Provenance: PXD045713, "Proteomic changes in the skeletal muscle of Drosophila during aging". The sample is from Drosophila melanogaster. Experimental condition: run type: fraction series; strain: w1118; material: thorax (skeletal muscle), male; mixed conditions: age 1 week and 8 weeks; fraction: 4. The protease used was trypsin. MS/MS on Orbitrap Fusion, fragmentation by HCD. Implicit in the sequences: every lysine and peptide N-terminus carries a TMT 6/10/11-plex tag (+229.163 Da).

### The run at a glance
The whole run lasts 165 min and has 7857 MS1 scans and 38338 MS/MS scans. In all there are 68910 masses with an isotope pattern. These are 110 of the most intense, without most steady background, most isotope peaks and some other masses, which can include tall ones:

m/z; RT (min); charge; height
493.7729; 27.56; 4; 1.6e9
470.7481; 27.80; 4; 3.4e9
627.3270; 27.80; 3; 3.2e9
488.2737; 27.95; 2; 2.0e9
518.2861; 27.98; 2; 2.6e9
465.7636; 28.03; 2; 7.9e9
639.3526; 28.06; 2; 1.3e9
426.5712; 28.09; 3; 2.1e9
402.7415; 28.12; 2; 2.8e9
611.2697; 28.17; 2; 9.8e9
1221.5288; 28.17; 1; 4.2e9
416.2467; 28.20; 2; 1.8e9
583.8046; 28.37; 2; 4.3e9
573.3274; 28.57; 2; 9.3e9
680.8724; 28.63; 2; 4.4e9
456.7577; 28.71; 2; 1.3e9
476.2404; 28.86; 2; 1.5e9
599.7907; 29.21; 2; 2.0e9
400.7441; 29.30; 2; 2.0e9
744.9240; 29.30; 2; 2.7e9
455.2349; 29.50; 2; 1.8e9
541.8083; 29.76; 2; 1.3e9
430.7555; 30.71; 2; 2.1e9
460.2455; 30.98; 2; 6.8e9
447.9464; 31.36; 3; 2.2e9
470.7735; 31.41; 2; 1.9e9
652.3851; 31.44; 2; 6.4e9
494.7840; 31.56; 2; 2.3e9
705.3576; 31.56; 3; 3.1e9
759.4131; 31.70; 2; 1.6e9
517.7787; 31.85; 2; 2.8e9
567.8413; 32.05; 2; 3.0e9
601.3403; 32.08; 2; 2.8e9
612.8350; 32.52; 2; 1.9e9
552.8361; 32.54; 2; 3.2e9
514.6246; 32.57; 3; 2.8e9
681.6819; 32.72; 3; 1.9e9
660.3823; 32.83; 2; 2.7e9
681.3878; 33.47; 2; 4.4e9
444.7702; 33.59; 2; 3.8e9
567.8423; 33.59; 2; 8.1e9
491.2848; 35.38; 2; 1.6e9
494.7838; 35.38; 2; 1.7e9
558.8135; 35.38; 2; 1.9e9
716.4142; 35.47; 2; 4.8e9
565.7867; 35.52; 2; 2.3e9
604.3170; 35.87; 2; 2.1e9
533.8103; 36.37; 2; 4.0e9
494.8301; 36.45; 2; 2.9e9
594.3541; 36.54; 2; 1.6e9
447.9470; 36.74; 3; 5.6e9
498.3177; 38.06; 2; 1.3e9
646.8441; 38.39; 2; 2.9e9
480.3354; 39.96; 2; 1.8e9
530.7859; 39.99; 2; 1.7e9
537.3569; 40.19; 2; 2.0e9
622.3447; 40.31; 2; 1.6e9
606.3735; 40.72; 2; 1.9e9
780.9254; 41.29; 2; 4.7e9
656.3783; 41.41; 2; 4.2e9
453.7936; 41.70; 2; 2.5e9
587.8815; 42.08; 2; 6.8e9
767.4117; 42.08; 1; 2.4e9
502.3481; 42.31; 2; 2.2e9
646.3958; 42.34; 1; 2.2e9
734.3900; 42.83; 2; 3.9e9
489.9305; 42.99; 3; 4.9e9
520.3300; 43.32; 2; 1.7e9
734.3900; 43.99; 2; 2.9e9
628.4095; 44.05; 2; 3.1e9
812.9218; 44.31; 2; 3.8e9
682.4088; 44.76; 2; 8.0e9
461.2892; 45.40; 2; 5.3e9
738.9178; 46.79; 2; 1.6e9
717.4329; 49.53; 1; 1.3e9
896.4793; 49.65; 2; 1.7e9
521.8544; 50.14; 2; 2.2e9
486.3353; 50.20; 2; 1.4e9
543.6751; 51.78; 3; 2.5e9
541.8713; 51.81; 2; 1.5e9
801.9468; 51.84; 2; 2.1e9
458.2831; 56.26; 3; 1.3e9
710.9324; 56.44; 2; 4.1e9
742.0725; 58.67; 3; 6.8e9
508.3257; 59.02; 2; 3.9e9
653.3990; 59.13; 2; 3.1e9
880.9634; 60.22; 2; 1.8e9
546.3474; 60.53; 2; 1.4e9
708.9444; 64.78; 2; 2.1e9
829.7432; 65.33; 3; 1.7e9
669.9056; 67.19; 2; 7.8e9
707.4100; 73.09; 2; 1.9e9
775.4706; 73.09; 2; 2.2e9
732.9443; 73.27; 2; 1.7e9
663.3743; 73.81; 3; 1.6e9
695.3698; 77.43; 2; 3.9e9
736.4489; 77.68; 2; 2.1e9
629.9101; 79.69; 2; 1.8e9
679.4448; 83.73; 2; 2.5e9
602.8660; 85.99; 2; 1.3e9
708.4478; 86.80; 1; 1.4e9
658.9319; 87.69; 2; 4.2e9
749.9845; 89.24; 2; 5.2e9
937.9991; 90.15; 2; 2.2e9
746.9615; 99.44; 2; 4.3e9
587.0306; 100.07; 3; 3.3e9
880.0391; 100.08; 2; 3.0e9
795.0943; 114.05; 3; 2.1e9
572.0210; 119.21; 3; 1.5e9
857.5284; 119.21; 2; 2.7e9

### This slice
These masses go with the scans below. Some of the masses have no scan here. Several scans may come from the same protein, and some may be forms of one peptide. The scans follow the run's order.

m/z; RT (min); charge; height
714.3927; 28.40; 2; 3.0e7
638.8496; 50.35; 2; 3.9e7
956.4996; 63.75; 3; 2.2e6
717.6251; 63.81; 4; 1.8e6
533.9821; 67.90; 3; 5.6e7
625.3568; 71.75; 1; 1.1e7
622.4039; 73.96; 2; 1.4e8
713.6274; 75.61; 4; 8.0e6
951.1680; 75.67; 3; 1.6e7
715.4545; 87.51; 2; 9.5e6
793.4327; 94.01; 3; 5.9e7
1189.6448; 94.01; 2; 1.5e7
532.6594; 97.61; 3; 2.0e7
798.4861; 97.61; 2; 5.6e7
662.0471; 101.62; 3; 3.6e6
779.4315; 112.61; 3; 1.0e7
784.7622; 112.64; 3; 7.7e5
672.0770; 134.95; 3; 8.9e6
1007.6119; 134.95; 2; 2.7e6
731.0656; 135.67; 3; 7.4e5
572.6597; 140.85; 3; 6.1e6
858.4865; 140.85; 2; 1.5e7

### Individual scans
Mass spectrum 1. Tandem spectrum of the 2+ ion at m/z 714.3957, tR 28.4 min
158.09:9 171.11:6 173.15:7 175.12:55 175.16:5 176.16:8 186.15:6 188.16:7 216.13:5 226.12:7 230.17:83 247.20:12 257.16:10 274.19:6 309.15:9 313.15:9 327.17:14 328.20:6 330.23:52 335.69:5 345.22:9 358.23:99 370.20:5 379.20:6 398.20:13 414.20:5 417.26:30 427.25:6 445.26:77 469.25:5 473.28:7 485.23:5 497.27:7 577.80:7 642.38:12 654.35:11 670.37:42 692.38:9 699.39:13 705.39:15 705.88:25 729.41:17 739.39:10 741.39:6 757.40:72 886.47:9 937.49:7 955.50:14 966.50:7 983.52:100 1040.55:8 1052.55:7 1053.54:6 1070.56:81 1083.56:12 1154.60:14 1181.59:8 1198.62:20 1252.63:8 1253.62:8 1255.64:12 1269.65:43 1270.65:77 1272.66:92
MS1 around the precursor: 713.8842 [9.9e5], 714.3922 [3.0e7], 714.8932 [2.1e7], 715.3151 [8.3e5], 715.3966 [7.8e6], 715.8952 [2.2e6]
Hits:
* QSPQSPTQAVR, 0.99
Protein: Acetyl-CoA carboxylase, isoform A (Acc, A1Z784)
Peak annotations: y1-NH3+ (158.09); int AV (171.11); y1+ (175.12); int PQ (226.12); tag ion (230.17); y2-NH3+ (257.16); y2+ (274.19); int PTQ-H2O (309.15); int SPQ (313.15); int PTQ (327.17); y3-NH3+ (328.20); a1+ (330.23); y3+ (345.22); b1+ (358.23); int PTQA (398.20); int QSPT (414.20); a2+ (417.26); b2-H2O+ (427.25); b2+ (445.26); y4+ (473.28); int PTQAV (497.27); a4+ (642.38); y6-NH3+ (654.35); b4+ (670.37); precursor-H2O++ (705.39); precursor-NH3++ (705.88); a5+ (729.41); b5-H2O+ (739.39); y7-NH3+ (741.39); b5+ (757.40); y8+ (886.47); b7-H2O+ (937.49); b7+ (955.50); y9-NH3+ (966.50); y9+ (983.52); y10-H2O+ (1052.55); y10-NH3+ (1053.54); y10+ (1070.56); b8+ (1083.56); b9+ (1154.60)

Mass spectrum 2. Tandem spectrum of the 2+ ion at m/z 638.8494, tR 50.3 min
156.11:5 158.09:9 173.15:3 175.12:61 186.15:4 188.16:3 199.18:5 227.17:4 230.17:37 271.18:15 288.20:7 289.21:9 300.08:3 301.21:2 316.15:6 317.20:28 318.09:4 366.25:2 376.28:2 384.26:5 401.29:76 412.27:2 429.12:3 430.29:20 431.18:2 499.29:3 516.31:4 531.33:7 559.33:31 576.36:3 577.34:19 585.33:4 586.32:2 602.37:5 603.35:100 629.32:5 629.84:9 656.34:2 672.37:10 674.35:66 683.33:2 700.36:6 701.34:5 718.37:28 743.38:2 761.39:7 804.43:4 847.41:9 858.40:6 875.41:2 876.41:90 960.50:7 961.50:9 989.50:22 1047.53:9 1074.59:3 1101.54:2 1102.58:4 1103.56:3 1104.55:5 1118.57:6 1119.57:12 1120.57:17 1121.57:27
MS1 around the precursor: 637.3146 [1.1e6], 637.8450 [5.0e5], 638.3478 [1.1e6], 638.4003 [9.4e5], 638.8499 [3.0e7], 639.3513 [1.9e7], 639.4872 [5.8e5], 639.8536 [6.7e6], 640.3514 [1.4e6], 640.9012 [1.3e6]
Hits:
* SEIDSDILR, 0.75
Peak annotations: y1-NH3+ (158.09); y1+ (175.12); int IL-CO (199.18); int IL (227.17); tag ion (230.17); y2-NH3+ (271.18); y2+ (288.20); a1+ (289.21); int DSD-H2O (300.08); int IDS (316.15); b1+ (317.20); int DSD (318.09); y3-NH3+ (384.26); y3+ (401.29); int IDSD (431.18); y4-NH3+ (499.29); y4+ (516.31); a3+ (531.33); b3+ (559.33); y5-H2O+ (585.33); y5-NH3+ (586.32); y5+ (603.35); precursor-H2O++ (629.84); b4-H2O+ (656.34); b4+ (674.35); y6-H2O+ (700.36); y6-NH3+ (701.34); y6+ (718.37); b5-H2O+ (743.38); b5+ (761.39); b6-H2O+ (858.40); b6+ (876.41); y8+ (960.50); a7+ (961.50); b7+ (989.50); a8+ (1074.59); b8+ (1102.58)

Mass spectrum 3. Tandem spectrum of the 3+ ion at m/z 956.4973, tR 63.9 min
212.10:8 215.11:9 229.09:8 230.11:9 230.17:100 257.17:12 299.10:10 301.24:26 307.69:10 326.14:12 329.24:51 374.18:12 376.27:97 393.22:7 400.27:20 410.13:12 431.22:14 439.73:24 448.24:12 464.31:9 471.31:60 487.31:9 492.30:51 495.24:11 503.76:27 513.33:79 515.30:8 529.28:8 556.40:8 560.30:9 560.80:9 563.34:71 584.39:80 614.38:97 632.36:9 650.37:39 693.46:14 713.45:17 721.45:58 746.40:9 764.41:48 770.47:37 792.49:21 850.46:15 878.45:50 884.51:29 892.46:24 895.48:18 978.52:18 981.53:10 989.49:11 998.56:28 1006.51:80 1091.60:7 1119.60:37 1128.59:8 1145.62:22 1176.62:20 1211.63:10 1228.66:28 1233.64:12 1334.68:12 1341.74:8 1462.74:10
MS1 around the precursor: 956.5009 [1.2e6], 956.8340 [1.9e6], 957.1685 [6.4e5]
Hits:
* VYASNNQLGGTQIM[Oxidation]FNNGVTHK, 0.99
Protein: Acetyl-CoA carboxylase, isoform A (Acc, A1Z784)
Peak annotations: int TQ-H2O (212.10); int NN (229.09); int TQ (230.11); tag ion (230.17); y2++ (257.17); a1+ (301.24); y3++ (307.69); b1+ (329.24); y1+ (376.27); a2+ (464.31); b2+ (492.30); y2+ (513.33); b3+ (563.34); y3+ (614.38); b4-H2O+ (632.36); b4+ (650.37); y4+ (713.45); b5-H2O+ (746.40); b5+ (764.41); y5+ (770.47); a6+ (850.46); b6+ (878.45); y6+ (884.51); a7+ (978.52); y7-NH3+ (981.53); b7-NH3+ (989.49); y7+ (998.56); b7+ (1006.51); a8+ (1091.60); b8+ (1119.60); y8-NH3+ (1128.59); y8+ (1145.62); b9+ (1176.62); y9-CH4SO+ (1228.66); b10+ (1233.64); b11+ (1334.68); y10-CH4SO+ (1341.74); b12+ (1462.74)

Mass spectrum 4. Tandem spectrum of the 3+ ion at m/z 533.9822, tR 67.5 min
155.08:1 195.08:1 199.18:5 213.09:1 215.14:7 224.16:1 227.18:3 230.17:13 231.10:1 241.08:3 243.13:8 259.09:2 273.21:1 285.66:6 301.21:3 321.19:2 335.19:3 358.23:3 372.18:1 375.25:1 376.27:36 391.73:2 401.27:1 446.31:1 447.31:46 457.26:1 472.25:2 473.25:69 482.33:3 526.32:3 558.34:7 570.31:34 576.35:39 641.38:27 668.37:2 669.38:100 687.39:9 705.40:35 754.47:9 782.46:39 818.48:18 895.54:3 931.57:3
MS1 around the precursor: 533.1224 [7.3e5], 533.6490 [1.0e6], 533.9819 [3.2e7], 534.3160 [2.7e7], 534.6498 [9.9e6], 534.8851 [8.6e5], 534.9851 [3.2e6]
Hits:
* AGDPVILEEAK, 0.99
Protein: Aldo-keto reductase 1B (Ar1, M9PF61)
Peak annotations: int IL-CO (199.18); int DP (213.09); int LE-CO (215.14); y2++ (224.16); int IL (227.18); tag ion (230.17); int EE-CO (231.10); int EE-H2O (241.08); int LE (243.13); int EE (259.09); a1+ (273.21); b1+ (301.21); b2+ (358.23); int LEE (372.18); y1+ (376.27); y2+ (447.31); b3+ (473.25); y3-H2O+ (558.34); b4+ (570.31); y3+ (576.35); a5+ (641.38); b5+ (669.38); y4-H2O+ (687.39); y4+ (705.40); a6+ (754.47); b6+ (782.46); y5+ (818.48); b7+ (895.54); y6+ (931.57)

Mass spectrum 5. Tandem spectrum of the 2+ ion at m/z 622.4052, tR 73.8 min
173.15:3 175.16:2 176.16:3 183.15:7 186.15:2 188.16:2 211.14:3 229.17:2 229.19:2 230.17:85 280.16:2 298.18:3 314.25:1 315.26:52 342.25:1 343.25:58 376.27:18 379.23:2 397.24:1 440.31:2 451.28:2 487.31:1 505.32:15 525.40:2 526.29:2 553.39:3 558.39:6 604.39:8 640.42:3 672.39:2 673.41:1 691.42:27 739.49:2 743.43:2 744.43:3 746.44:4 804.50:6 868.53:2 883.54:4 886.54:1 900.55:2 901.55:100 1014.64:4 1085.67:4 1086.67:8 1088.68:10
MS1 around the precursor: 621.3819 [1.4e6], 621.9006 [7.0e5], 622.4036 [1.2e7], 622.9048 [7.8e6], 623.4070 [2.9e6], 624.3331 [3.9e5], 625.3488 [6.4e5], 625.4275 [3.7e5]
Hits:
* IPISVEK, 0.99
Protein: Acetyl-CoA carboxylase, isoform A (Acc, A1Z784)
Peak annotations: int PI-CO (183.15); int PI (211.14); tag ion (230.17); int PIS-H2O (280.16); int PIS (298.18); a1+ (315.26); b1+ (343.25); y1+ (376.27); int PISV (397.24); b2+ (440.31); y6++ (451.28); y2-H2O+ (487.31); y2+ (505.32); a3+ (525.40); int PISVE (526.29); b3+ (553.39); y3+ (604.39); b4+ (640.42); y4-H2O+ (673.41); y4+ (691.42); b5+ (739.49); y5+ (804.50); b6+ (868.53); y6-H2O+ (883.54); y6+ (901.55)

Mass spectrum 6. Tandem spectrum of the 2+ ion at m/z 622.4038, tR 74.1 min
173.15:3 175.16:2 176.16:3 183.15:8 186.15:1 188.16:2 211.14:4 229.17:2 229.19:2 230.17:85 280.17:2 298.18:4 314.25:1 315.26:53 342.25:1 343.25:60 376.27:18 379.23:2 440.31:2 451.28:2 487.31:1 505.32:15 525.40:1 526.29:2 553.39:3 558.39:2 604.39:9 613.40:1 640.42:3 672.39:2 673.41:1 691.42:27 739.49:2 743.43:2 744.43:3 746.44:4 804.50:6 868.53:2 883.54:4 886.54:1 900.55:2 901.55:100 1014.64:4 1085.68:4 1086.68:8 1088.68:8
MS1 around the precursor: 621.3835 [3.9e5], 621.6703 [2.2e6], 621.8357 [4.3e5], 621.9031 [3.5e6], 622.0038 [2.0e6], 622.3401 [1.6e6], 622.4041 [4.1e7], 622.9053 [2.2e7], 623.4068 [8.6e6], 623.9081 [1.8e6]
The same precursor as scan 5 and at about the same time. Recurring here: scan 5's b6+, y1+, y2+, y3+, y4+, y5+, y6+ and y6++.
Hits:
* IPISVEK, 0.99
Protein: Acetyl-CoA carboxylase, isoform A (Acc, A1Z784)
Peak annotations: int PI-CO (183.15); int PI (211.14); tag ion (230.17); int PIS-H2O (280.17); int PIS (298.18); a1+ (315.26); b1+ (343.25); y1+ (376.27); b2+ (440.31); y6++ (451.28); y2-H2O+ (487.31); y2+ (505.32); a3+ (525.40); int PISVE (526.29); b3+ (553.39); y3+ (604.39); precursor-H2O++ (613.40); b4+ (640.42); y4-H2O+ (673.41); y4+ (691.42); b5+ (739.49); y5+ (804.50); b6+ (868.53); y6-H2O+ (883.54); y6+ (901.55)

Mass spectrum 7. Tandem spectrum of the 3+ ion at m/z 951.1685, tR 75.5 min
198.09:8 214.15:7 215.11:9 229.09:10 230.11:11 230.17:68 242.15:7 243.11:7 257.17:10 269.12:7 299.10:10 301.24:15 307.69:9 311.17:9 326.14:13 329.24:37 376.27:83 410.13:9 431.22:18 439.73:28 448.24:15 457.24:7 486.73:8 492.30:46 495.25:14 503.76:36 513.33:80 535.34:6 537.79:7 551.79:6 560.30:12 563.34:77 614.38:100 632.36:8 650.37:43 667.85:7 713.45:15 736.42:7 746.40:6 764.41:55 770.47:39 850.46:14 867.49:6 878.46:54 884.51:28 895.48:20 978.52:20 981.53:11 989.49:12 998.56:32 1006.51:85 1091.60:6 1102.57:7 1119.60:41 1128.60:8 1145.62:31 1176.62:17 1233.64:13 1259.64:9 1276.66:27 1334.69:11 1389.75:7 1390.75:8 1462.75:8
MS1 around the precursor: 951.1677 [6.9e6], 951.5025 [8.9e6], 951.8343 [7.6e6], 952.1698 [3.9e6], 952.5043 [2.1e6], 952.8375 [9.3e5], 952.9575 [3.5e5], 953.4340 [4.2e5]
Compared with scan 3, this peptide measures about 15.99 Da lighter. The peaks in common include that scan's y2++, y3+, y3++, y4+, y5+, y6+, y7+ and y8+.
Hits:
* VYASNNQLGGTQIMFNNGVTHK, 0.99
Protein: Acetyl-CoA carboxylase, isoform A (Acc, A1Z784)
Peak annotations: int QL-CO (214.15); int NQ-CO (215.11); int NN (229.09); int TQ (230.11); tag ion (230.17); int QL (242.15); int NQ (243.11); y2++ (257.17); a1+ (301.24); y3++ (307.69); b1+ (329.24); y1+ (376.27); b2+ (492.30); y2+ (513.33); a3+ (535.34); b3+ (563.34); y3+ (614.38); b4-H2O+ (632.36); b4+ (650.37); y4+ (713.45); a5+ (736.42); b5-H2O+ (746.40); b5+ (764.41); y5+ (770.47); a6+ (850.46); y6-NH3+ (867.49); b6+ (878.46); y6+ (884.51); y16-H2O++ (978.52); y7-NH3+ (981.53); b7-NH3+ (989.49); y7+ (998.56); b7+ (1006.51); a8+ (1091.60); b8-NH3+ (1102.57); b8+ (1119.60); y8-NH3+ (1128.60); y8+ (1145.62); b9+ (1176.62); b10+ (1233.64); y9-NH3+ (1259.64); y9+ (1276.66); b11+ (1334.69); y10+ (1389.75); y10+ isotope (1390.75); b12+ (1462.75)

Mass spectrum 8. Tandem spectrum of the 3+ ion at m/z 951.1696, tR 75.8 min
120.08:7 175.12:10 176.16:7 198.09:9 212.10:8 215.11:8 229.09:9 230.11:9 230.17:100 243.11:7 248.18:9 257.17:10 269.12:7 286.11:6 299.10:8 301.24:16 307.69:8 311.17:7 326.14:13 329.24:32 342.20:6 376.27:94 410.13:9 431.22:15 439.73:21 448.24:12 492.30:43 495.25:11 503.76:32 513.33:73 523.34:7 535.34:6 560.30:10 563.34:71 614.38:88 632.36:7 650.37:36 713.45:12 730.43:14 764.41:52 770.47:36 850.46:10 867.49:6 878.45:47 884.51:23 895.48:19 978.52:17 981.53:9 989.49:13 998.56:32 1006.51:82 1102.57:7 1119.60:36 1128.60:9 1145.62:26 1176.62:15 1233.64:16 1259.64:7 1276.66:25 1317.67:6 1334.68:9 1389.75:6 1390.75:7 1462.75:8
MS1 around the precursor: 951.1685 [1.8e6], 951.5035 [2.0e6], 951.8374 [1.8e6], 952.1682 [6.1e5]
The same precursor as scan 7 and at about the same time. The peaks in common include scan 7's y3++, y4+, y5+, y6+, y7+, y8+, y9+ and y10+.
Hits:
* VYASNNQLGGTQIMFNNGVTHK, 0.99
Protein: Acetyl-CoA carboxylase, isoform A (Acc, A1Z784)
Peak annotations: imm. F (120.08); int TQ-H2O (212.10); int NQ-CO (215.11); int NN (229.09); int TQ (230.11); tag ion (230.17); int NQ (243.11); y2++ (257.17); int NNG (286.11); a1+ (301.24); y3++ (307.69); b1+ (329.24); y1+ (376.27); b2+ (492.30); y2+ (513.33); a3+ (535.34); b3+ (563.34); y3+ (614.38); b4-H2O+ (632.36); b4+ (650.37); y4+ (713.45); b5+ (764.41); y5+ (770.47); a6+ (850.46); y6-NH3+ (867.49); b6+ (878.45); y6+ (884.51); y16-H2O++ (978.52); y7-NH3+ (981.53); b7-NH3+ (989.49); y7+ (998.56); b7+ (1006.51); b8-NH3+ (1102.57); b8+ (1119.60); y8-NH3+ (1128.60); y8+ (1145.62); b9+ (1176.62); b10+ (1233.64); y9-NH3+ (1259.64); y9+ (1276.66); b11+ (1334.68); y10+ (1389.75); y10+ isotope (1390.75); b12+ (1462.75)

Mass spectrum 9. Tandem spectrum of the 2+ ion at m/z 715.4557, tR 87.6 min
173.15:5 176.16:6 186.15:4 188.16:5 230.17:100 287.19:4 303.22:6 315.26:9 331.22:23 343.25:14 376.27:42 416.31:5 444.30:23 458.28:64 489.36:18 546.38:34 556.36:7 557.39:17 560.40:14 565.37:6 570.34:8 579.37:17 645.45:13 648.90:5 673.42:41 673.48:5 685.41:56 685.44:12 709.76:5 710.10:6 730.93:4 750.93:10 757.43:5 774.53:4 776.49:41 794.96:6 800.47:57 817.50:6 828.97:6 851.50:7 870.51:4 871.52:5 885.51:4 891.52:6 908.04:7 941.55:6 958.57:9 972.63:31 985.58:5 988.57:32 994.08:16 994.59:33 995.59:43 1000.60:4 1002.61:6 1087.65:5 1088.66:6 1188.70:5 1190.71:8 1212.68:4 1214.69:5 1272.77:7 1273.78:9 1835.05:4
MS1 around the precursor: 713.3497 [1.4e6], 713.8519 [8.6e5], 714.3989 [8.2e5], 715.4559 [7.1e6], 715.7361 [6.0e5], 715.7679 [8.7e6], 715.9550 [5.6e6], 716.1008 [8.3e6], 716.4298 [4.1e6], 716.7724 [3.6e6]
Hits:
* LDPTTIALK, 0.99
Protein: Acetyl-CoA carboxylase, isoform A (Acc, A1Z784)
Peak annotations: tag ion (230.17); a1+ (315.26); b1+ (343.25); y1+ (376.27); b2+ (458.28); y2+ (489.36); y3+ (560.40); y4+ (673.48); b5+ (757.43); y5+ (774.53); b6+ (870.51); b7+ (941.55); y7+ (972.63); y8+ (1087.65); y8+ isotope (1088.66)
Apparently also in the isolation window: TLLQDKPDMVGLK/3 at m/z 715.77, with b2+ (444.30); y3+ (546.38); b3+ (557.39); y4+ (645.45); b4+ (685.44); y5+ (776.49); b5+ (800.47); y6+ (891.52); y7+ (988.57)

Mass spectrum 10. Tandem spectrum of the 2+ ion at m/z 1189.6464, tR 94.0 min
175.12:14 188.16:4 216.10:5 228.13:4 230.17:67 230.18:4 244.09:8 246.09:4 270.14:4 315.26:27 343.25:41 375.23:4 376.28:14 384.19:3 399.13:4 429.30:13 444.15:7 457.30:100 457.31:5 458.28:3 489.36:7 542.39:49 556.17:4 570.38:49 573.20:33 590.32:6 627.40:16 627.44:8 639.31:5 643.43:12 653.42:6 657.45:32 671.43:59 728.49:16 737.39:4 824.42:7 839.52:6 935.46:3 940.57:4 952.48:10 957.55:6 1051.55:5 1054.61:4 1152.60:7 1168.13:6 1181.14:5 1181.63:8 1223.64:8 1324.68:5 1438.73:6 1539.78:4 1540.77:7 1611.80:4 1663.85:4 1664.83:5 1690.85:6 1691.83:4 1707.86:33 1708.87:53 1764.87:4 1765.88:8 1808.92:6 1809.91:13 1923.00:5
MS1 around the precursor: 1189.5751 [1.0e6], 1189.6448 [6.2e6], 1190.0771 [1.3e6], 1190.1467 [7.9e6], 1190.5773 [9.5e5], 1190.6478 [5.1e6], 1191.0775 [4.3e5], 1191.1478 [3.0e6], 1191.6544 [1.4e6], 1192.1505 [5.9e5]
Hits:
* LNITPATNTATVQSFSQSLR, 0.99
Protein: Lamin Dm0 (Lam, P08928)
Peak annotations: y1+ (175.12); int TN (216.10); int NI (228.13); tag ion (230.17); int TPA (270.14); a1+ (315.26); b1+ (343.25); y3+ (375.23); int PATN (384.19); a2+ (429.30); b2+ (457.30); a3+ (542.39); b3+ (570.38); y5+ (590.32); a4+ (643.43); b4-H2O+ (653.42); b4+ (671.43); y6+ (737.39); y7+ (824.42); b6+ (839.52); y8-NH3+ (935.46); b7+ (940.57); y8+ (952.48); y9+ (1051.55); b8+ (1054.61); y10+ (1152.60); precursor-NH3++ (1181.14); precursor-NH3++ isotope (1181.63); y11+ (1223.64); y12+ (1324.68); y13+ (1438.73); y14+ (1539.78); y14+ isotope (1540.77); y16-NH3+ (1690.85); y16+ (1707.86); y16+ isotope (1708.87); y17+ (1808.92); y17+ isotope (1809.91)

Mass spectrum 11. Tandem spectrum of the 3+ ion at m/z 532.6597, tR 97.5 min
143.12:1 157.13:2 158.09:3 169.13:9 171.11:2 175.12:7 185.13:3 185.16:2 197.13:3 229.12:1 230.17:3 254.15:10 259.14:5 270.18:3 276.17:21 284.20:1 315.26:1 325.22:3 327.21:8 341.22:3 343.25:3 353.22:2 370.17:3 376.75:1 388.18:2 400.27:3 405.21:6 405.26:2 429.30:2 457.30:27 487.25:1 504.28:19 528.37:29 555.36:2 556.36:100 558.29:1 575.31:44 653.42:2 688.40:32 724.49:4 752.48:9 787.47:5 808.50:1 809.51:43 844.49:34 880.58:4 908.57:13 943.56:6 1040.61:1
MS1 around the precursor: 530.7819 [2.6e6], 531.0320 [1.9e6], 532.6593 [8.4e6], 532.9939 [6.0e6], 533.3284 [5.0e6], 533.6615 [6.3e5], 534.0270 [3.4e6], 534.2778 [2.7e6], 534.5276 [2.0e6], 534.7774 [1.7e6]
Hits:
* LGGVPVGVIAVETR, 0.99
Protein: Acetyl-CoA carboxylase, isoform A (Acc, A1Z784)
Peak annotations: int AV-CO (143.12); int IA-CO (157.13); y1-NH3+ (158.09); int VP-CO (169.13); int AV (171.11); y1+ (175.12); int IA (185.13); int VP (197.13); int VE (229.12); tag ion (230.17); int GVP (254.15); y2-NH3+ (259.14); int GVI (270.18); y2+ (276.17); int VIA (284.20); a1+ (315.26); int GVIA (341.22); b1+ (343.25); int GVPV (353.22); y3-NH3+ (388.18); b2+ (400.27); y3+ (405.21); a3+ (429.30); b3+ (457.30); y4-NH3+ (487.25); y4+ (504.28); a4+ (528.37); b4+ (556.36); y5-NH3+ (558.29); y5+ (575.31); b5+ (653.42); y6+ (688.40); a6+ (724.49); b6+ (752.48); y7+ (787.47); b7+ (809.51); y8+ (844.49); a8+ (880.58); b8+ (908.57); y9+ (943.56); y10+ (1040.61)

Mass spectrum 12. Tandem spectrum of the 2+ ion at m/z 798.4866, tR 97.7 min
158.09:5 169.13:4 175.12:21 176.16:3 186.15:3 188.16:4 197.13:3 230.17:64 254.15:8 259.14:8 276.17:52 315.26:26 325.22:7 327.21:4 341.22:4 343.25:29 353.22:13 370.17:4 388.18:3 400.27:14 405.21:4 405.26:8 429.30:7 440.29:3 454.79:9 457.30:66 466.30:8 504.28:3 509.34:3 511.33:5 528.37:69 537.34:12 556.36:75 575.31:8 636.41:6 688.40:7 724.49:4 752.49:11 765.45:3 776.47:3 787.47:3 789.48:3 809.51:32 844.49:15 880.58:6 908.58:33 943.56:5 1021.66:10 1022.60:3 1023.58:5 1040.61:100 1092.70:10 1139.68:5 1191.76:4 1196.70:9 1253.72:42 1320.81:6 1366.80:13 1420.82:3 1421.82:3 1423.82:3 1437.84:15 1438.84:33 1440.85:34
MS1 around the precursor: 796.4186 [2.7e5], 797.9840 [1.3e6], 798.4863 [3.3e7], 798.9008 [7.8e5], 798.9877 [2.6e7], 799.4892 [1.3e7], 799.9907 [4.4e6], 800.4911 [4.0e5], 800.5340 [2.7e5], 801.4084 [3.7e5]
Same neutral mass as scan 11, in a different charge state and at about the same time. The peaks in common include scan 11's y3+, y4+, y5+, y6+, y7+, y8+, y9+ and y10+.
Hits:
* LGGVPVGVIAVETR, 0.99
Protein: Acetyl-CoA carboxylase, isoform A (Acc, A1Z784)
Peak annotations: y1-NH3+ (158.09); int VP-CO (169.13); y1+ (175.12); int VP (197.13); tag ion (230.17); int GVP (254.15); y2-NH3+ (259.14); y2+ (276.17); a1+ (315.26); int GVIA (341.22); b1+ (343.25); int GVPV (353.22); y3-NH3+ (388.18); b2+ (400.27); y3+ (405.21); a3+ (429.30); b3+ (457.30); int PVGVI (466.30); y4+ (504.28); a4+ (528.37); int PVGVIA (537.34); b4+ (556.36); y5+ (575.31); y6+ (688.40); a6+ (724.49); b6+ (752.49); y7+ (787.47); precursor-H2O++ (789.48); b7+ (809.51); y8+ (844.49); a8+ (880.58); b8+ (908.58); y9+ (943.56); b9+ (1021.66); y10-H2O+ (1022.60); y10-NH3+ (1023.58); y10+ (1040.61); b10+ (1092.70); y11+ (1139.68); b11+ (1191.76); y12+ (1196.70); y13+ (1253.72); b12+ (1320.81)

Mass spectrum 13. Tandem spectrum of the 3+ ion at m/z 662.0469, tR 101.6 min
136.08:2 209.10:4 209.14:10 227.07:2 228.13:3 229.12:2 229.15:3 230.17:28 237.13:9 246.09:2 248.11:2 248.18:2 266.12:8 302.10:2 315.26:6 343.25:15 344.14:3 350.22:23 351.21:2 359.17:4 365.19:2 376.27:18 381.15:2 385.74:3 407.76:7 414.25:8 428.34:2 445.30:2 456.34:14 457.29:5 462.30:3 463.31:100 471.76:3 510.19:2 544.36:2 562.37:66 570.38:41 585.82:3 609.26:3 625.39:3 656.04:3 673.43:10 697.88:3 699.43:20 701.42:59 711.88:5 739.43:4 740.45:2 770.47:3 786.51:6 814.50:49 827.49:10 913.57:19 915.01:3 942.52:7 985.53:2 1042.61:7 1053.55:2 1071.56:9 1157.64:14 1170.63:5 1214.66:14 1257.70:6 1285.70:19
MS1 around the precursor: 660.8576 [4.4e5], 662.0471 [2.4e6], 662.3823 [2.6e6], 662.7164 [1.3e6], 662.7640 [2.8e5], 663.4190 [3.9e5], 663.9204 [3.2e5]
Hits:
* LINMIVEDGAHVSK, 0.99
Protein: Acetyl-CoA carboxylase, isoform A (Acc, A1Z784)
Peak annotations: int AH (209.10); int HV-CO (209.14); int IN (228.13); int VE (229.12); tag ion (230.17); int HV (237.13); int NM (246.09); int GAH (266.12); int EDG (302.10); a1+ (315.26); b1+ (343.25); int VED (344.14); y4++ (350.22); int INM (359.17); int GAHV (365.19); y1+ (376.27); int DGAH (381.15); y5++ (385.74); y6++ (414.25); a2+ (428.34); y2-H2O+ (445.30); b2+ (456.34); y2+ (463.31); y7++ (471.76); y3-H2O+ (544.36); y3+ (562.37); b3+ (570.38); y9++ (585.82); precursor-H2O+++ (656.04); a4+ (673.43); y4+ (699.43); b4+ (701.42); b11++ (711.88); y5+ (770.47); a5+ (786.51); b5+ (814.50); y6+ (827.49); b6+ (913.57); y7+ (942.52); b7+ (1042.61); y8-H2O+ (1053.55); y8+ (1071.56); b8+ (1157.64); y9+ (1170.63); b9+ (1214.66); a10+ (1257.70); b10+ (1285.70)

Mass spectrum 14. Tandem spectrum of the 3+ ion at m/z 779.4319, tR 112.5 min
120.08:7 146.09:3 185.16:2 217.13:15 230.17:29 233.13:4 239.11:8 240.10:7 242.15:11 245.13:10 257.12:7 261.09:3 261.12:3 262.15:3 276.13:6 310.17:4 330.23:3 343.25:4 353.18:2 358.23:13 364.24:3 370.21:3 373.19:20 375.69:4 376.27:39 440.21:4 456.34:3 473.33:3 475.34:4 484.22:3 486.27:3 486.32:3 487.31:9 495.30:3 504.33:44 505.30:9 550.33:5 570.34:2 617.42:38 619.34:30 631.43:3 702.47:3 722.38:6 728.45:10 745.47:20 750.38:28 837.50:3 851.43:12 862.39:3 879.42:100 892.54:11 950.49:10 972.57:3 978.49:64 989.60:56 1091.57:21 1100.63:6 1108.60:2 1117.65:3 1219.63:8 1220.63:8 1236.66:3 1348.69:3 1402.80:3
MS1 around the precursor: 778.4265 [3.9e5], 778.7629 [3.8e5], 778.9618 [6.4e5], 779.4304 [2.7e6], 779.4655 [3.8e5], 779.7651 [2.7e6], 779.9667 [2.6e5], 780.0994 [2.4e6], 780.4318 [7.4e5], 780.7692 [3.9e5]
Hits:
* QFNMEVIQQPFQLQK, 0.99
Protein: Extended synaptotagmin-like protein 2, isoform C (Esyt2, A0A0B4K6F9)
Peak annotations: imm. F (120.08); int PF-CO (217.13); tag ion (230.17); int IQ (242.15); int PF (245.13); int QQ (257.12); int ME (261.09); int FQ (276.13); a1+ (330.23); b1+ (358.23); int IQQ (370.21); int QPF (373.19); y1+ (376.27); int PFQL (486.27); y2-H2O+ (486.32); y2-NH3+ (487.31); y6++ (495.30); y2+ (504.33); b2+ (505.30); y3+ (617.42); b3+ (619.34); a4+ (722.38); y4-NH3+ (728.45); y4+ (745.47); b4+ (750.38); a5+ (851.43); b5-NH3+ (862.39); b5+ (879.42); y5+ (892.54); a6+ (950.49); y6-NH3+ (972.57); b6+ (978.49); y6+ (989.60); b7+ (1091.57); y7-NH3+ (1100.63); y7+ (1117.65); b8+ (1219.63); b8+ isotope (1220.63)

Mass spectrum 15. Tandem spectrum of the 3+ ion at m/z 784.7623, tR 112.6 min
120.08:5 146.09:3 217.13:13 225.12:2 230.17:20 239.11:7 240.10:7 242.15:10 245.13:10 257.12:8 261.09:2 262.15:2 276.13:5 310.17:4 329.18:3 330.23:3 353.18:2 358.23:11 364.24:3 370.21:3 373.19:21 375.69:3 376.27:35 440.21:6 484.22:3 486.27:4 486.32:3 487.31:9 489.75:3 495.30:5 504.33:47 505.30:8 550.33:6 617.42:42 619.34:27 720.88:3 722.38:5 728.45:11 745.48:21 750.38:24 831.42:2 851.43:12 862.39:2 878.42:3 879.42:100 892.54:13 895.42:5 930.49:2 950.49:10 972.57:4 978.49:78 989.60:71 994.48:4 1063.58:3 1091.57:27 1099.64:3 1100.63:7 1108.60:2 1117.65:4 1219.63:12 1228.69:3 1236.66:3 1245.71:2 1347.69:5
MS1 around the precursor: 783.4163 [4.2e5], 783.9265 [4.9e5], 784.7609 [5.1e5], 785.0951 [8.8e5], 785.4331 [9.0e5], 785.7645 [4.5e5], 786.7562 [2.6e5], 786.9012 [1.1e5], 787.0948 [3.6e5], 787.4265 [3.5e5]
Against scan 14, the neutral mass is about 15.99 Da heavier. Recurring here: that scan's y1+, y2+, y3+, y4+, y5+, y6+, y6++ and y7+. Moved by the same mass: that scan's b5+ to 895.42, b6+ to 994.48.
Hits:
* QFNM[Oxidation]EVIQQPFQLQK, 0.75
* QFNMEVIQQP[Oxidation]FQLQK, 0.25
The fragments leave the site open.
Protein: Extended synaptotagmin-like protein 2, isoform C (Esyt2, A0A0B4K6F9)
Peak annotations (top candidate): imm. F (120.08); int PF-CO (217.13); tag ion (230.17); int IQ (242.15); int PF (245.13); int QQ (257.12); int FQ (276.13); a1+ (330.23); b1+ (358.23); int IQQ (370.21); int QPF (373.19); y1+ (376.27); int PFQL (486.27); y2-H2O+ (486.32); y2-NH3+ (487.31); y6++ (495.30); y2+ (504.33); b2+ (505.30); y3+ (617.42); b3+ (619.34); y4-NH3+ (728.45); y4+ (745.48); b5-CH4SO+ (831.42); y5+ (892.54); b5+ (895.42); b6-CH4SO+ (930.49); y6-NH3+ (972.57); y6+ (989.60); b6+ (994.48); y7-NH3+ (1100.63); y7+ (1117.65); y8-NH3+ (1228.69); y8+ (1245.71)

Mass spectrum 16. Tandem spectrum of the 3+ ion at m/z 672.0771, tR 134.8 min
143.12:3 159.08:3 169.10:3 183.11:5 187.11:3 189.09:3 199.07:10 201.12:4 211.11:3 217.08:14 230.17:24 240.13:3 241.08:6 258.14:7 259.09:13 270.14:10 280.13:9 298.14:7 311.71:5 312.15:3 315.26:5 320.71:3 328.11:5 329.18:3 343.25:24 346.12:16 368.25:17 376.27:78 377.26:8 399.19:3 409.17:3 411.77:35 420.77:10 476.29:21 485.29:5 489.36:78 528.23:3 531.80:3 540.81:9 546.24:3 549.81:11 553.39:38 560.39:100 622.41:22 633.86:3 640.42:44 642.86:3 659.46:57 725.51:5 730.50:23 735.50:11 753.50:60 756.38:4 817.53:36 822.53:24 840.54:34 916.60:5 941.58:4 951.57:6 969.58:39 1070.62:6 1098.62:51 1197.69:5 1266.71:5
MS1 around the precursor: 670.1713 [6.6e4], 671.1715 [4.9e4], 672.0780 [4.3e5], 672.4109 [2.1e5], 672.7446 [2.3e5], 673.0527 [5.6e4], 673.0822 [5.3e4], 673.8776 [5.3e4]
Hits:
* LPISLSEEVSAVALK, 0.99
Protein: Extended synaptotagmin-like protein 2, isoform C (Esyt2, A0A0B4K6F9)
Peak annotations: int SA (159.08); int VS-H2O (169.10); int IS-H2O (183.11); int VS (187.11); int SE-CO (189.09); int SE-H2O (199.07); int IS (201.12); int SE (217.08); tag ion (230.17); int VSA-H2O (240.13); int EE-H2O (241.08); int VSA (258.14); int EE (259.09); a1+ (315.26); int SEE-H2O (328.11); int SAVA (329.18); b1+ (343.25); int SEE (346.12); y1+ (376.27); y2+ (489.36); b3+ (553.39); y3+ (560.39); b4-H2O+ (622.41); b4+ (640.42); y4+ (659.46); a5+ (725.51); y5+ (730.50); b5-H2O+ (735.50); b5+ (753.50); y6+ (817.53); b6-H2O+ (822.53); b6+ (840.54); y7+ (916.60); a7+ (941.58); b7-H2O+ (951.57); b7+ (969.58); a8+ (1070.62); b8+ (1098.62); b9+ (1197.69); b10-H2O+ (1266.71)

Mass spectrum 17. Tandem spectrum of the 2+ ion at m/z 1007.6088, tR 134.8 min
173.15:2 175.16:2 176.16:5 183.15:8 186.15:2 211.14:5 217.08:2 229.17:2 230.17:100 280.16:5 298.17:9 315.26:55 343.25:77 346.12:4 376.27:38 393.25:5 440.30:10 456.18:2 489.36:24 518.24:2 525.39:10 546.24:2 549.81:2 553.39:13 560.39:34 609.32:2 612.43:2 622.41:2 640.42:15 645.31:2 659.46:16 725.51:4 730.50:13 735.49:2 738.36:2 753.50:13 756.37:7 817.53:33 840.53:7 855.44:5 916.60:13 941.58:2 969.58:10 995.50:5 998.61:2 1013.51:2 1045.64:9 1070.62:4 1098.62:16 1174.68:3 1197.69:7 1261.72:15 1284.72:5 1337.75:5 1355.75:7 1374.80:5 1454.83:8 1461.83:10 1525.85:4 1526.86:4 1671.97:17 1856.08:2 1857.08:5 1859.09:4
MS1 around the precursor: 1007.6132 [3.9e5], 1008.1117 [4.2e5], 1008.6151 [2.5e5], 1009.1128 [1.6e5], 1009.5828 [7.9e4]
The same neutral mass as scan 16, at another charge and at about the same time. Shared peaks include that scan's b9+, y1+, y2+, y3+, y4+, y5+, y6+ and y7+.
Hits:
* LPISLSEEVSAVALK, 0.99
Protein: Extended synaptotagmin-like protein 2, isoform C (Esyt2, A0A0B4K6F9)
Peak annotations: int PI-CO (183.15); int PI (211.14); int SE (217.08); tag ion (230.17); int PIS-H2O (280.16); int PIS (298.17); a1+ (315.26); b1+ (343.25); int SEE (346.12); y1+ (376.27); b2+ (440.30); y2+ (489.36); a3+ (525.39); b3+ (553.39); y3+ (560.39); a4+ (612.43); b4-H2O+ (622.41); b4+ (640.42); y4+ (659.46); a5+ (725.51); y5+ (730.50); b5-H2O+ (735.49); b5+ (753.50); y6+ (817.53); b6+ (840.53); y7+ (916.60); a7+ (941.58); b7+ (969.58); precursor-H2O++ (998.61); y8+ (1045.64); a8+ (1070.62); b8+ (1098.62); y9+ (1174.68); b9+ (1197.69); y10+ (1261.72); b10+ (1284.72); b11-H2O+ (1337.75); b11+ (1355.75); y11+ (1374.80); b12+ (1454.83); y12+ (1461.83); b13+ (1525.85); b13+ isotope (1526.86); y14+ (1671.97)

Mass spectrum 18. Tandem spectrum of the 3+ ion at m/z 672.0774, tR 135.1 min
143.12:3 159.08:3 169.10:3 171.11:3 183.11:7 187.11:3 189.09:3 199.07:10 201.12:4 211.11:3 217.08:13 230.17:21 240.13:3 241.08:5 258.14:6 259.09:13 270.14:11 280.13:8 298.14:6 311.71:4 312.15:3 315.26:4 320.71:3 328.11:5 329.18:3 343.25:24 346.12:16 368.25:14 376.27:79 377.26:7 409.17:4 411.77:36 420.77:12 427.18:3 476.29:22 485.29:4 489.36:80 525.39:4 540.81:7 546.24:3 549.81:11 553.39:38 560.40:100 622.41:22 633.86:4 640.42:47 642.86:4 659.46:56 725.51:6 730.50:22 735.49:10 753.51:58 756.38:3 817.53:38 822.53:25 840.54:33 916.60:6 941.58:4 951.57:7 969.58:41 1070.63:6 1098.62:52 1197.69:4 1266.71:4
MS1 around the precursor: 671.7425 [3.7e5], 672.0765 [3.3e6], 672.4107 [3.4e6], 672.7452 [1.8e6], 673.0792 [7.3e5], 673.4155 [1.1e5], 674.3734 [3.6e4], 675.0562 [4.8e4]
Same precursor as scan 16 and at about the same time. Recurring here: that scan's b9+, y1+, y2+, y3+, y4+, y5+, y6+ and y7+.
Hits:
* LPISLSEEVSAVALK, 0.99
Protein: Extended synaptotagmin-like protein 2, isoform C (Esyt2, A0A0B4K6F9)
Peak annotations: int AV-CO (143.12); int SA (159.08); int VS-H2O (169.10); int AV (171.11); int IS-H2O (183.11); int VS (187.11); int SE-CO (189.09); int SE-H2O (199.07); int IS (201.12); int SE (217.08); tag ion (230.17); int VSA-H2O (240.13); int EE-H2O (241.08); int VSA (258.14); int EE (259.09); a1+ (315.26); int SEE-H2O (328.11); int SAVA (329.18); b1+ (343.25); int SEE (346.12); y1+ (376.27); y2+ (489.36); a3+ (525.39); b3+ (553.39); y3+ (560.40); b4-H2O+ (622.41); b4+ (640.42); y4+ (659.46); a5+ (725.51); y5+ (730.50); b5-H2O+ (735.49); b5+ (753.51); y6+ (817.53); b6-H2O+ (822.53); b6+ (840.54); y7+ (916.60); a7+ (941.58); b7-H2O+ (951.57); b7+ (969.58); a8+ (1070.63); b8+ (1098.62); b9+ (1197.69); b10-H2O+ (1266.71)

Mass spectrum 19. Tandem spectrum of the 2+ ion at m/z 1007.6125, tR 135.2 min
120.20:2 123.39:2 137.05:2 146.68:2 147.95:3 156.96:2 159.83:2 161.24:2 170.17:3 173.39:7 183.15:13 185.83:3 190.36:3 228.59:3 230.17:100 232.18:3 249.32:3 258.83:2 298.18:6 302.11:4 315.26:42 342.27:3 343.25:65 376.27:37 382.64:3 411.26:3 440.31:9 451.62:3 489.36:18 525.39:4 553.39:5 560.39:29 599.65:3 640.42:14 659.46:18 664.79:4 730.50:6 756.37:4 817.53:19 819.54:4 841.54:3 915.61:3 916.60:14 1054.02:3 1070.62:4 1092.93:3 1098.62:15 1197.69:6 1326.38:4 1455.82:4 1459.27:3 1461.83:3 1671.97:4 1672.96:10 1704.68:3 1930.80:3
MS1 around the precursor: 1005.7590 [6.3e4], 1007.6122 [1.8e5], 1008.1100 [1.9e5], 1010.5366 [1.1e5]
The same neutral mass as scan 18, in a different charge state and at about the same time. Recurring here: scan 18's b9+, y1+, y2+, y3+, y4+, y5+, y6+ and y7+.
Hits:
* LPISLSEEVSAVALK, 0.99
Protein: Extended synaptotagmin-like protein 2, isoform C (Esyt2, A0A0B4K6F9)
Peak annotations: tag ion (230.17); int PIS (298.18); a1+ (315.26); b1+ (343.25); y1+ (376.27); int PISL (411.26); b2+ (440.31); y2+ (489.36); a3+ (525.39); b3+ (553.39); y3+ (560.39); b4+ (640.42); y4+ (659.46); y5+ (730.50); y6+ (817.53); y7+ (916.60); a8+ (1070.62); b8+ (1098.62); b9+ (1197.69); y12+ (1461.83); y14+ (1671.97)

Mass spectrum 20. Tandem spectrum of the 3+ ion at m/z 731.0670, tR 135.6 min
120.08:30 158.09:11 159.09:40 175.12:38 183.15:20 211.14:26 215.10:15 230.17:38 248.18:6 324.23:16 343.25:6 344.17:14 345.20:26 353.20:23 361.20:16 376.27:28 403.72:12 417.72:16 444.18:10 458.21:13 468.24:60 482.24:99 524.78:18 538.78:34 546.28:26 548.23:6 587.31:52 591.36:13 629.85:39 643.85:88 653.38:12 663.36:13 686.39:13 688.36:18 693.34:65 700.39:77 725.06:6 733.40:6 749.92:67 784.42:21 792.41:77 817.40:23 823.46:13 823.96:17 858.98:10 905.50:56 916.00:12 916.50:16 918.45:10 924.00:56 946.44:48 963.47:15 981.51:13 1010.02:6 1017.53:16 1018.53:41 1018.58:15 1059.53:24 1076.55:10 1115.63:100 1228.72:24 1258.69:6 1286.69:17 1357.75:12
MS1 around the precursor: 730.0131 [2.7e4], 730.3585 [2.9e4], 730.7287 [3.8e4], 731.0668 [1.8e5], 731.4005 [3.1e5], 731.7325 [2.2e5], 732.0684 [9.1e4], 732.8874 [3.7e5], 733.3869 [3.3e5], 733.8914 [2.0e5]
Hits:
* DFGREELPLIVFANWR, 0.99
Protein: Acetyl-CoA carboxylase, isoform A (Acc, A1Z784)
Peak annotations: imm. F (120.08); y1-NH3+ (158.09); imm. W (159.09); y1+ (175.12); int LP-CO (183.15); int LP (211.14); tag ion (230.17); int LPL (324.23); y2-NH3+ (344.17); b1+ (345.20); b4++ (353.20); y2+ (361.20); b5++ (417.72); y3-NH3+ (458.21); b6++ (482.24); b7++ (538.78); y4+ (546.28); b8++ (587.31); b9++ (643.85); b4-NH3+ (688.36); y5+ (693.34); b10++ (700.39); precursor-H2O+++ (725.06); b11++ (749.92); y6+ (792.41); b5-NH3+ (817.40); b12++ (823.46); b12++ isotope (823.96); b13++ (858.98); y7+ (905.50); b14++ (916.00); b14++ isotope (916.50); y15++ (924.00); b6-NH3+ (946.44); b6+ (963.47); y8+ (1018.58); b7-NH3+ (1059.53); b7+ (1076.55); y9+ (1115.63); y10+ (1228.72); a9+ (1258.69); b9+ (1286.69); y11+ (1357.75)

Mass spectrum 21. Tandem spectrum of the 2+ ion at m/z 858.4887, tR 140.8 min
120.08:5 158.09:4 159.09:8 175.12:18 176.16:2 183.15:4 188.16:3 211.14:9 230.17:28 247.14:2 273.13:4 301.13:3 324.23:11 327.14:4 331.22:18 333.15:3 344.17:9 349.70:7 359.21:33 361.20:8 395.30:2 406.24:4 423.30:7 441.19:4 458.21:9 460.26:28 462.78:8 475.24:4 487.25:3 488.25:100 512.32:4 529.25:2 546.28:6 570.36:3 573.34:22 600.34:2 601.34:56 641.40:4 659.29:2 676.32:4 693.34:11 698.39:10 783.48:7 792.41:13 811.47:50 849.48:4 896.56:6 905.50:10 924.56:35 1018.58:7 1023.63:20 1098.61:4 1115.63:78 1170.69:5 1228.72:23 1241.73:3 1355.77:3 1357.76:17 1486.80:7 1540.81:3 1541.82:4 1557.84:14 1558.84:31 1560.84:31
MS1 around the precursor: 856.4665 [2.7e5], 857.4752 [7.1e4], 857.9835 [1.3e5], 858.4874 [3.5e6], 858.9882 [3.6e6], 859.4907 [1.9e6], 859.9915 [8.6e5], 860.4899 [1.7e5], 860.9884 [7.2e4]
Compared with scan 20, the neutral mass is about 475.22 Da lighter. The peaks in common include that scan's y4+, y5+, y6+, y7+, y8+, y9+, y10+ and y11+. Moved by the same mass: that scan's b6+ to 488.25 (b2+ here), b7+ to 601.34 (b3+ here), b9+ to 811.47 (b5+ here).
Hits:
* EELPLIVFANWR, 0.99
Protein: Acetyl-CoA carboxylase, isoform A (Acc, A1Z784)
Peak annotations: imm. F (120.08); y1-NH3+ (158.09); imm. W (159.09); y1+ (175.12); int LP-CO (183.15); int LP (211.14); tag ion (230.17); int VF (247.14); int NW-CO (273.13); int NW (301.13); int LPL (324.23); a1+ (331.22); int FAN (333.15); y2-NH3+ (344.17); b1+ (359.21); y2+ (361.20); int PLIV (423.30); y3-NH3+ (458.21); a2+ (460.26); y3+ (475.24); b2+ (488.25); y4-NH3+ (529.25); y4+ (546.28); int PLIVF (570.36); a3+ (573.34); b3+ (601.34); int PLIVFA (641.40); y5-NH3+ (676.32); y5+ (693.34); b4+ (698.39); a5+ (783.48); y6+ (792.41); b5+ (811.47); precursor-H2O++ (849.48); a6+ (896.56); y7+ (905.50); b6+ (924.56); y8+ (1018.58); b7+ (1023.63); y9-NH3+ (1098.61); y9+ (1115.63); b8+ (1170.69); y10+ (1228.72); b9+ (1241.73); b10+ (1355.77); y11+ (1357.76)

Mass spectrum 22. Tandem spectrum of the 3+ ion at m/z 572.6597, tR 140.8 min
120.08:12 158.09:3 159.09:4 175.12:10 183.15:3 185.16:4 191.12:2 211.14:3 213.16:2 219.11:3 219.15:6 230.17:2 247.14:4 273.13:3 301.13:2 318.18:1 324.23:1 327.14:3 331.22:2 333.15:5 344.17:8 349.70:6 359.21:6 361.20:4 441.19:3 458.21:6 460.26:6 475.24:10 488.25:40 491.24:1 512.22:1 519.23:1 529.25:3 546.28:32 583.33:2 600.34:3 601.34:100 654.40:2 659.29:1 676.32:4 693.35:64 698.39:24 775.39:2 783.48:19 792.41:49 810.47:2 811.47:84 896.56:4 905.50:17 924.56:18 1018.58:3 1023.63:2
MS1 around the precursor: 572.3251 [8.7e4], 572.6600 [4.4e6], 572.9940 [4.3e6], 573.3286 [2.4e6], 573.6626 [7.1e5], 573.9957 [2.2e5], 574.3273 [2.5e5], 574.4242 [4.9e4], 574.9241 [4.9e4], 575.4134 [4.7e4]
Same neutral mass as scan 21, in a different charge state and at about the same time. The peaks in common include scan 21's y1+, y2+, y3+, y4+, y5+, y6+, y7+ and y8+.
Hits:
* EELPLIVFANWR, 0.99
Protein: Acetyl-CoA carboxylase, isoform A (Acc, A1Z784)
Peak annotations: imm. F (120.08); y1-NH3+ (158.09); imm. W (159.09); y1+ (175.12); int LP-CO (183.15); int IV-CO (185.16); int FA-CO (191.12); int LP (211.14); int IV (213.16); int FA (219.11); int VF-CO (219.15); tag ion (230.17); int VF (247.14); int NW-CO (273.13); int NW (301.13); int VFA (318.18); int LPL (324.23); a1+ (331.22); int FAN (333.15); y2-NH3+ (344.17); b1+ (359.21); y2+ (361.20); y3-NH3+ (458.21); a2+ (460.26); y3+ (475.24); b2+ (488.25); int FANW (519.23); y4-NH3+ (529.25); y4+ (546.28); b3-H2O+ (583.33); b3+ (601.34); y5-NH3+ (676.32); y5+ (693.35); b4+ (698.39); y6-NH3+ (775.39); a5+ (783.48); y6+ (792.41); b5+ (811.47); a6+ (896.56); y7+ (905.50); b6+ (924.56); y8+ (1018.58); b7+ (1023.63)

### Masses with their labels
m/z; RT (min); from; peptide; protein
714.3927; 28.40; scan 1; QSPQSPTQAVR; Acc
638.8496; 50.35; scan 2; SEIDSDILR (uncertain); -
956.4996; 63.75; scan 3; VYASNNQLGGTQIM[Oxidation]FNNGVTHK; Acc
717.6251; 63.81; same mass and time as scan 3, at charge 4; VYASNNQLGGTQIM[Oxidation]FNNGVTHK; Acc
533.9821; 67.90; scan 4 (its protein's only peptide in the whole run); AGDPVILEEAK; Ar1 (rests on one peptide)
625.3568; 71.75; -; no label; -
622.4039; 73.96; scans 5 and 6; IPISVEK; Acc
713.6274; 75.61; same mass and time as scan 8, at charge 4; VYASNNQLGGTQIMFNNGVTHK; Acc
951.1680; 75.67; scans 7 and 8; VYASNNQLGGTQIMFNNGVTHK; Acc
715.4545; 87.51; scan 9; LDPTTIALK; Acc
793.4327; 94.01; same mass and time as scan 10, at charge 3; LNITPATNTATVQSFSQSLR; Lam
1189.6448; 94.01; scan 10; LNITPATNTATVQSFSQSLR; Lam
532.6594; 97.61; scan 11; LGGVPVGVIAVETR; Acc
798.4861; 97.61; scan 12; LGGVPVGVIAVETR; Acc
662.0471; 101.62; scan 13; LINMIVEDGAHVSK; Acc
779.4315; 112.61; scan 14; QFNMEVIQQPFQLQK; Esyt2
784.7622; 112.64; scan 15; QFNM[Oxidation]EVIQQPFQLQK (site uncertain); Esyt2
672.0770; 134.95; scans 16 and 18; LPISLSEEVSAVALK; Esyt2
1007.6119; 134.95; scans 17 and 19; LPISLSEEVSAVALK; Esyt2
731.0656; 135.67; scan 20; DFGREELPLIVFANWR; Acc
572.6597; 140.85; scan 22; EELPLIVFANWR; Acc
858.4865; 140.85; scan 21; EELPLIVFANWR; Acc

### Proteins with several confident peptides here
- Scans 1, 3, 5, 6, 7, 8, 9, 11, 12, 13, 20, 21 and 22: 8 peptides of Acetyl-CoA carboxylase, isoform A (Acc, A1Z784). These scans cover residues 899-912, 1046-1052, 1650-1660, 1993-2014, 2109-2122, 2163-2178 and 2271-2279 of its 2482 residues.
- Scans 14, 15, 16, 17, 18 and 19: 2 peptides of Extended synaptotagmin-like protein 2, isoform C (Esyt2, A0A0B4K6F9). These scans cover residues 328-342 and 588-602 of its 853 residues.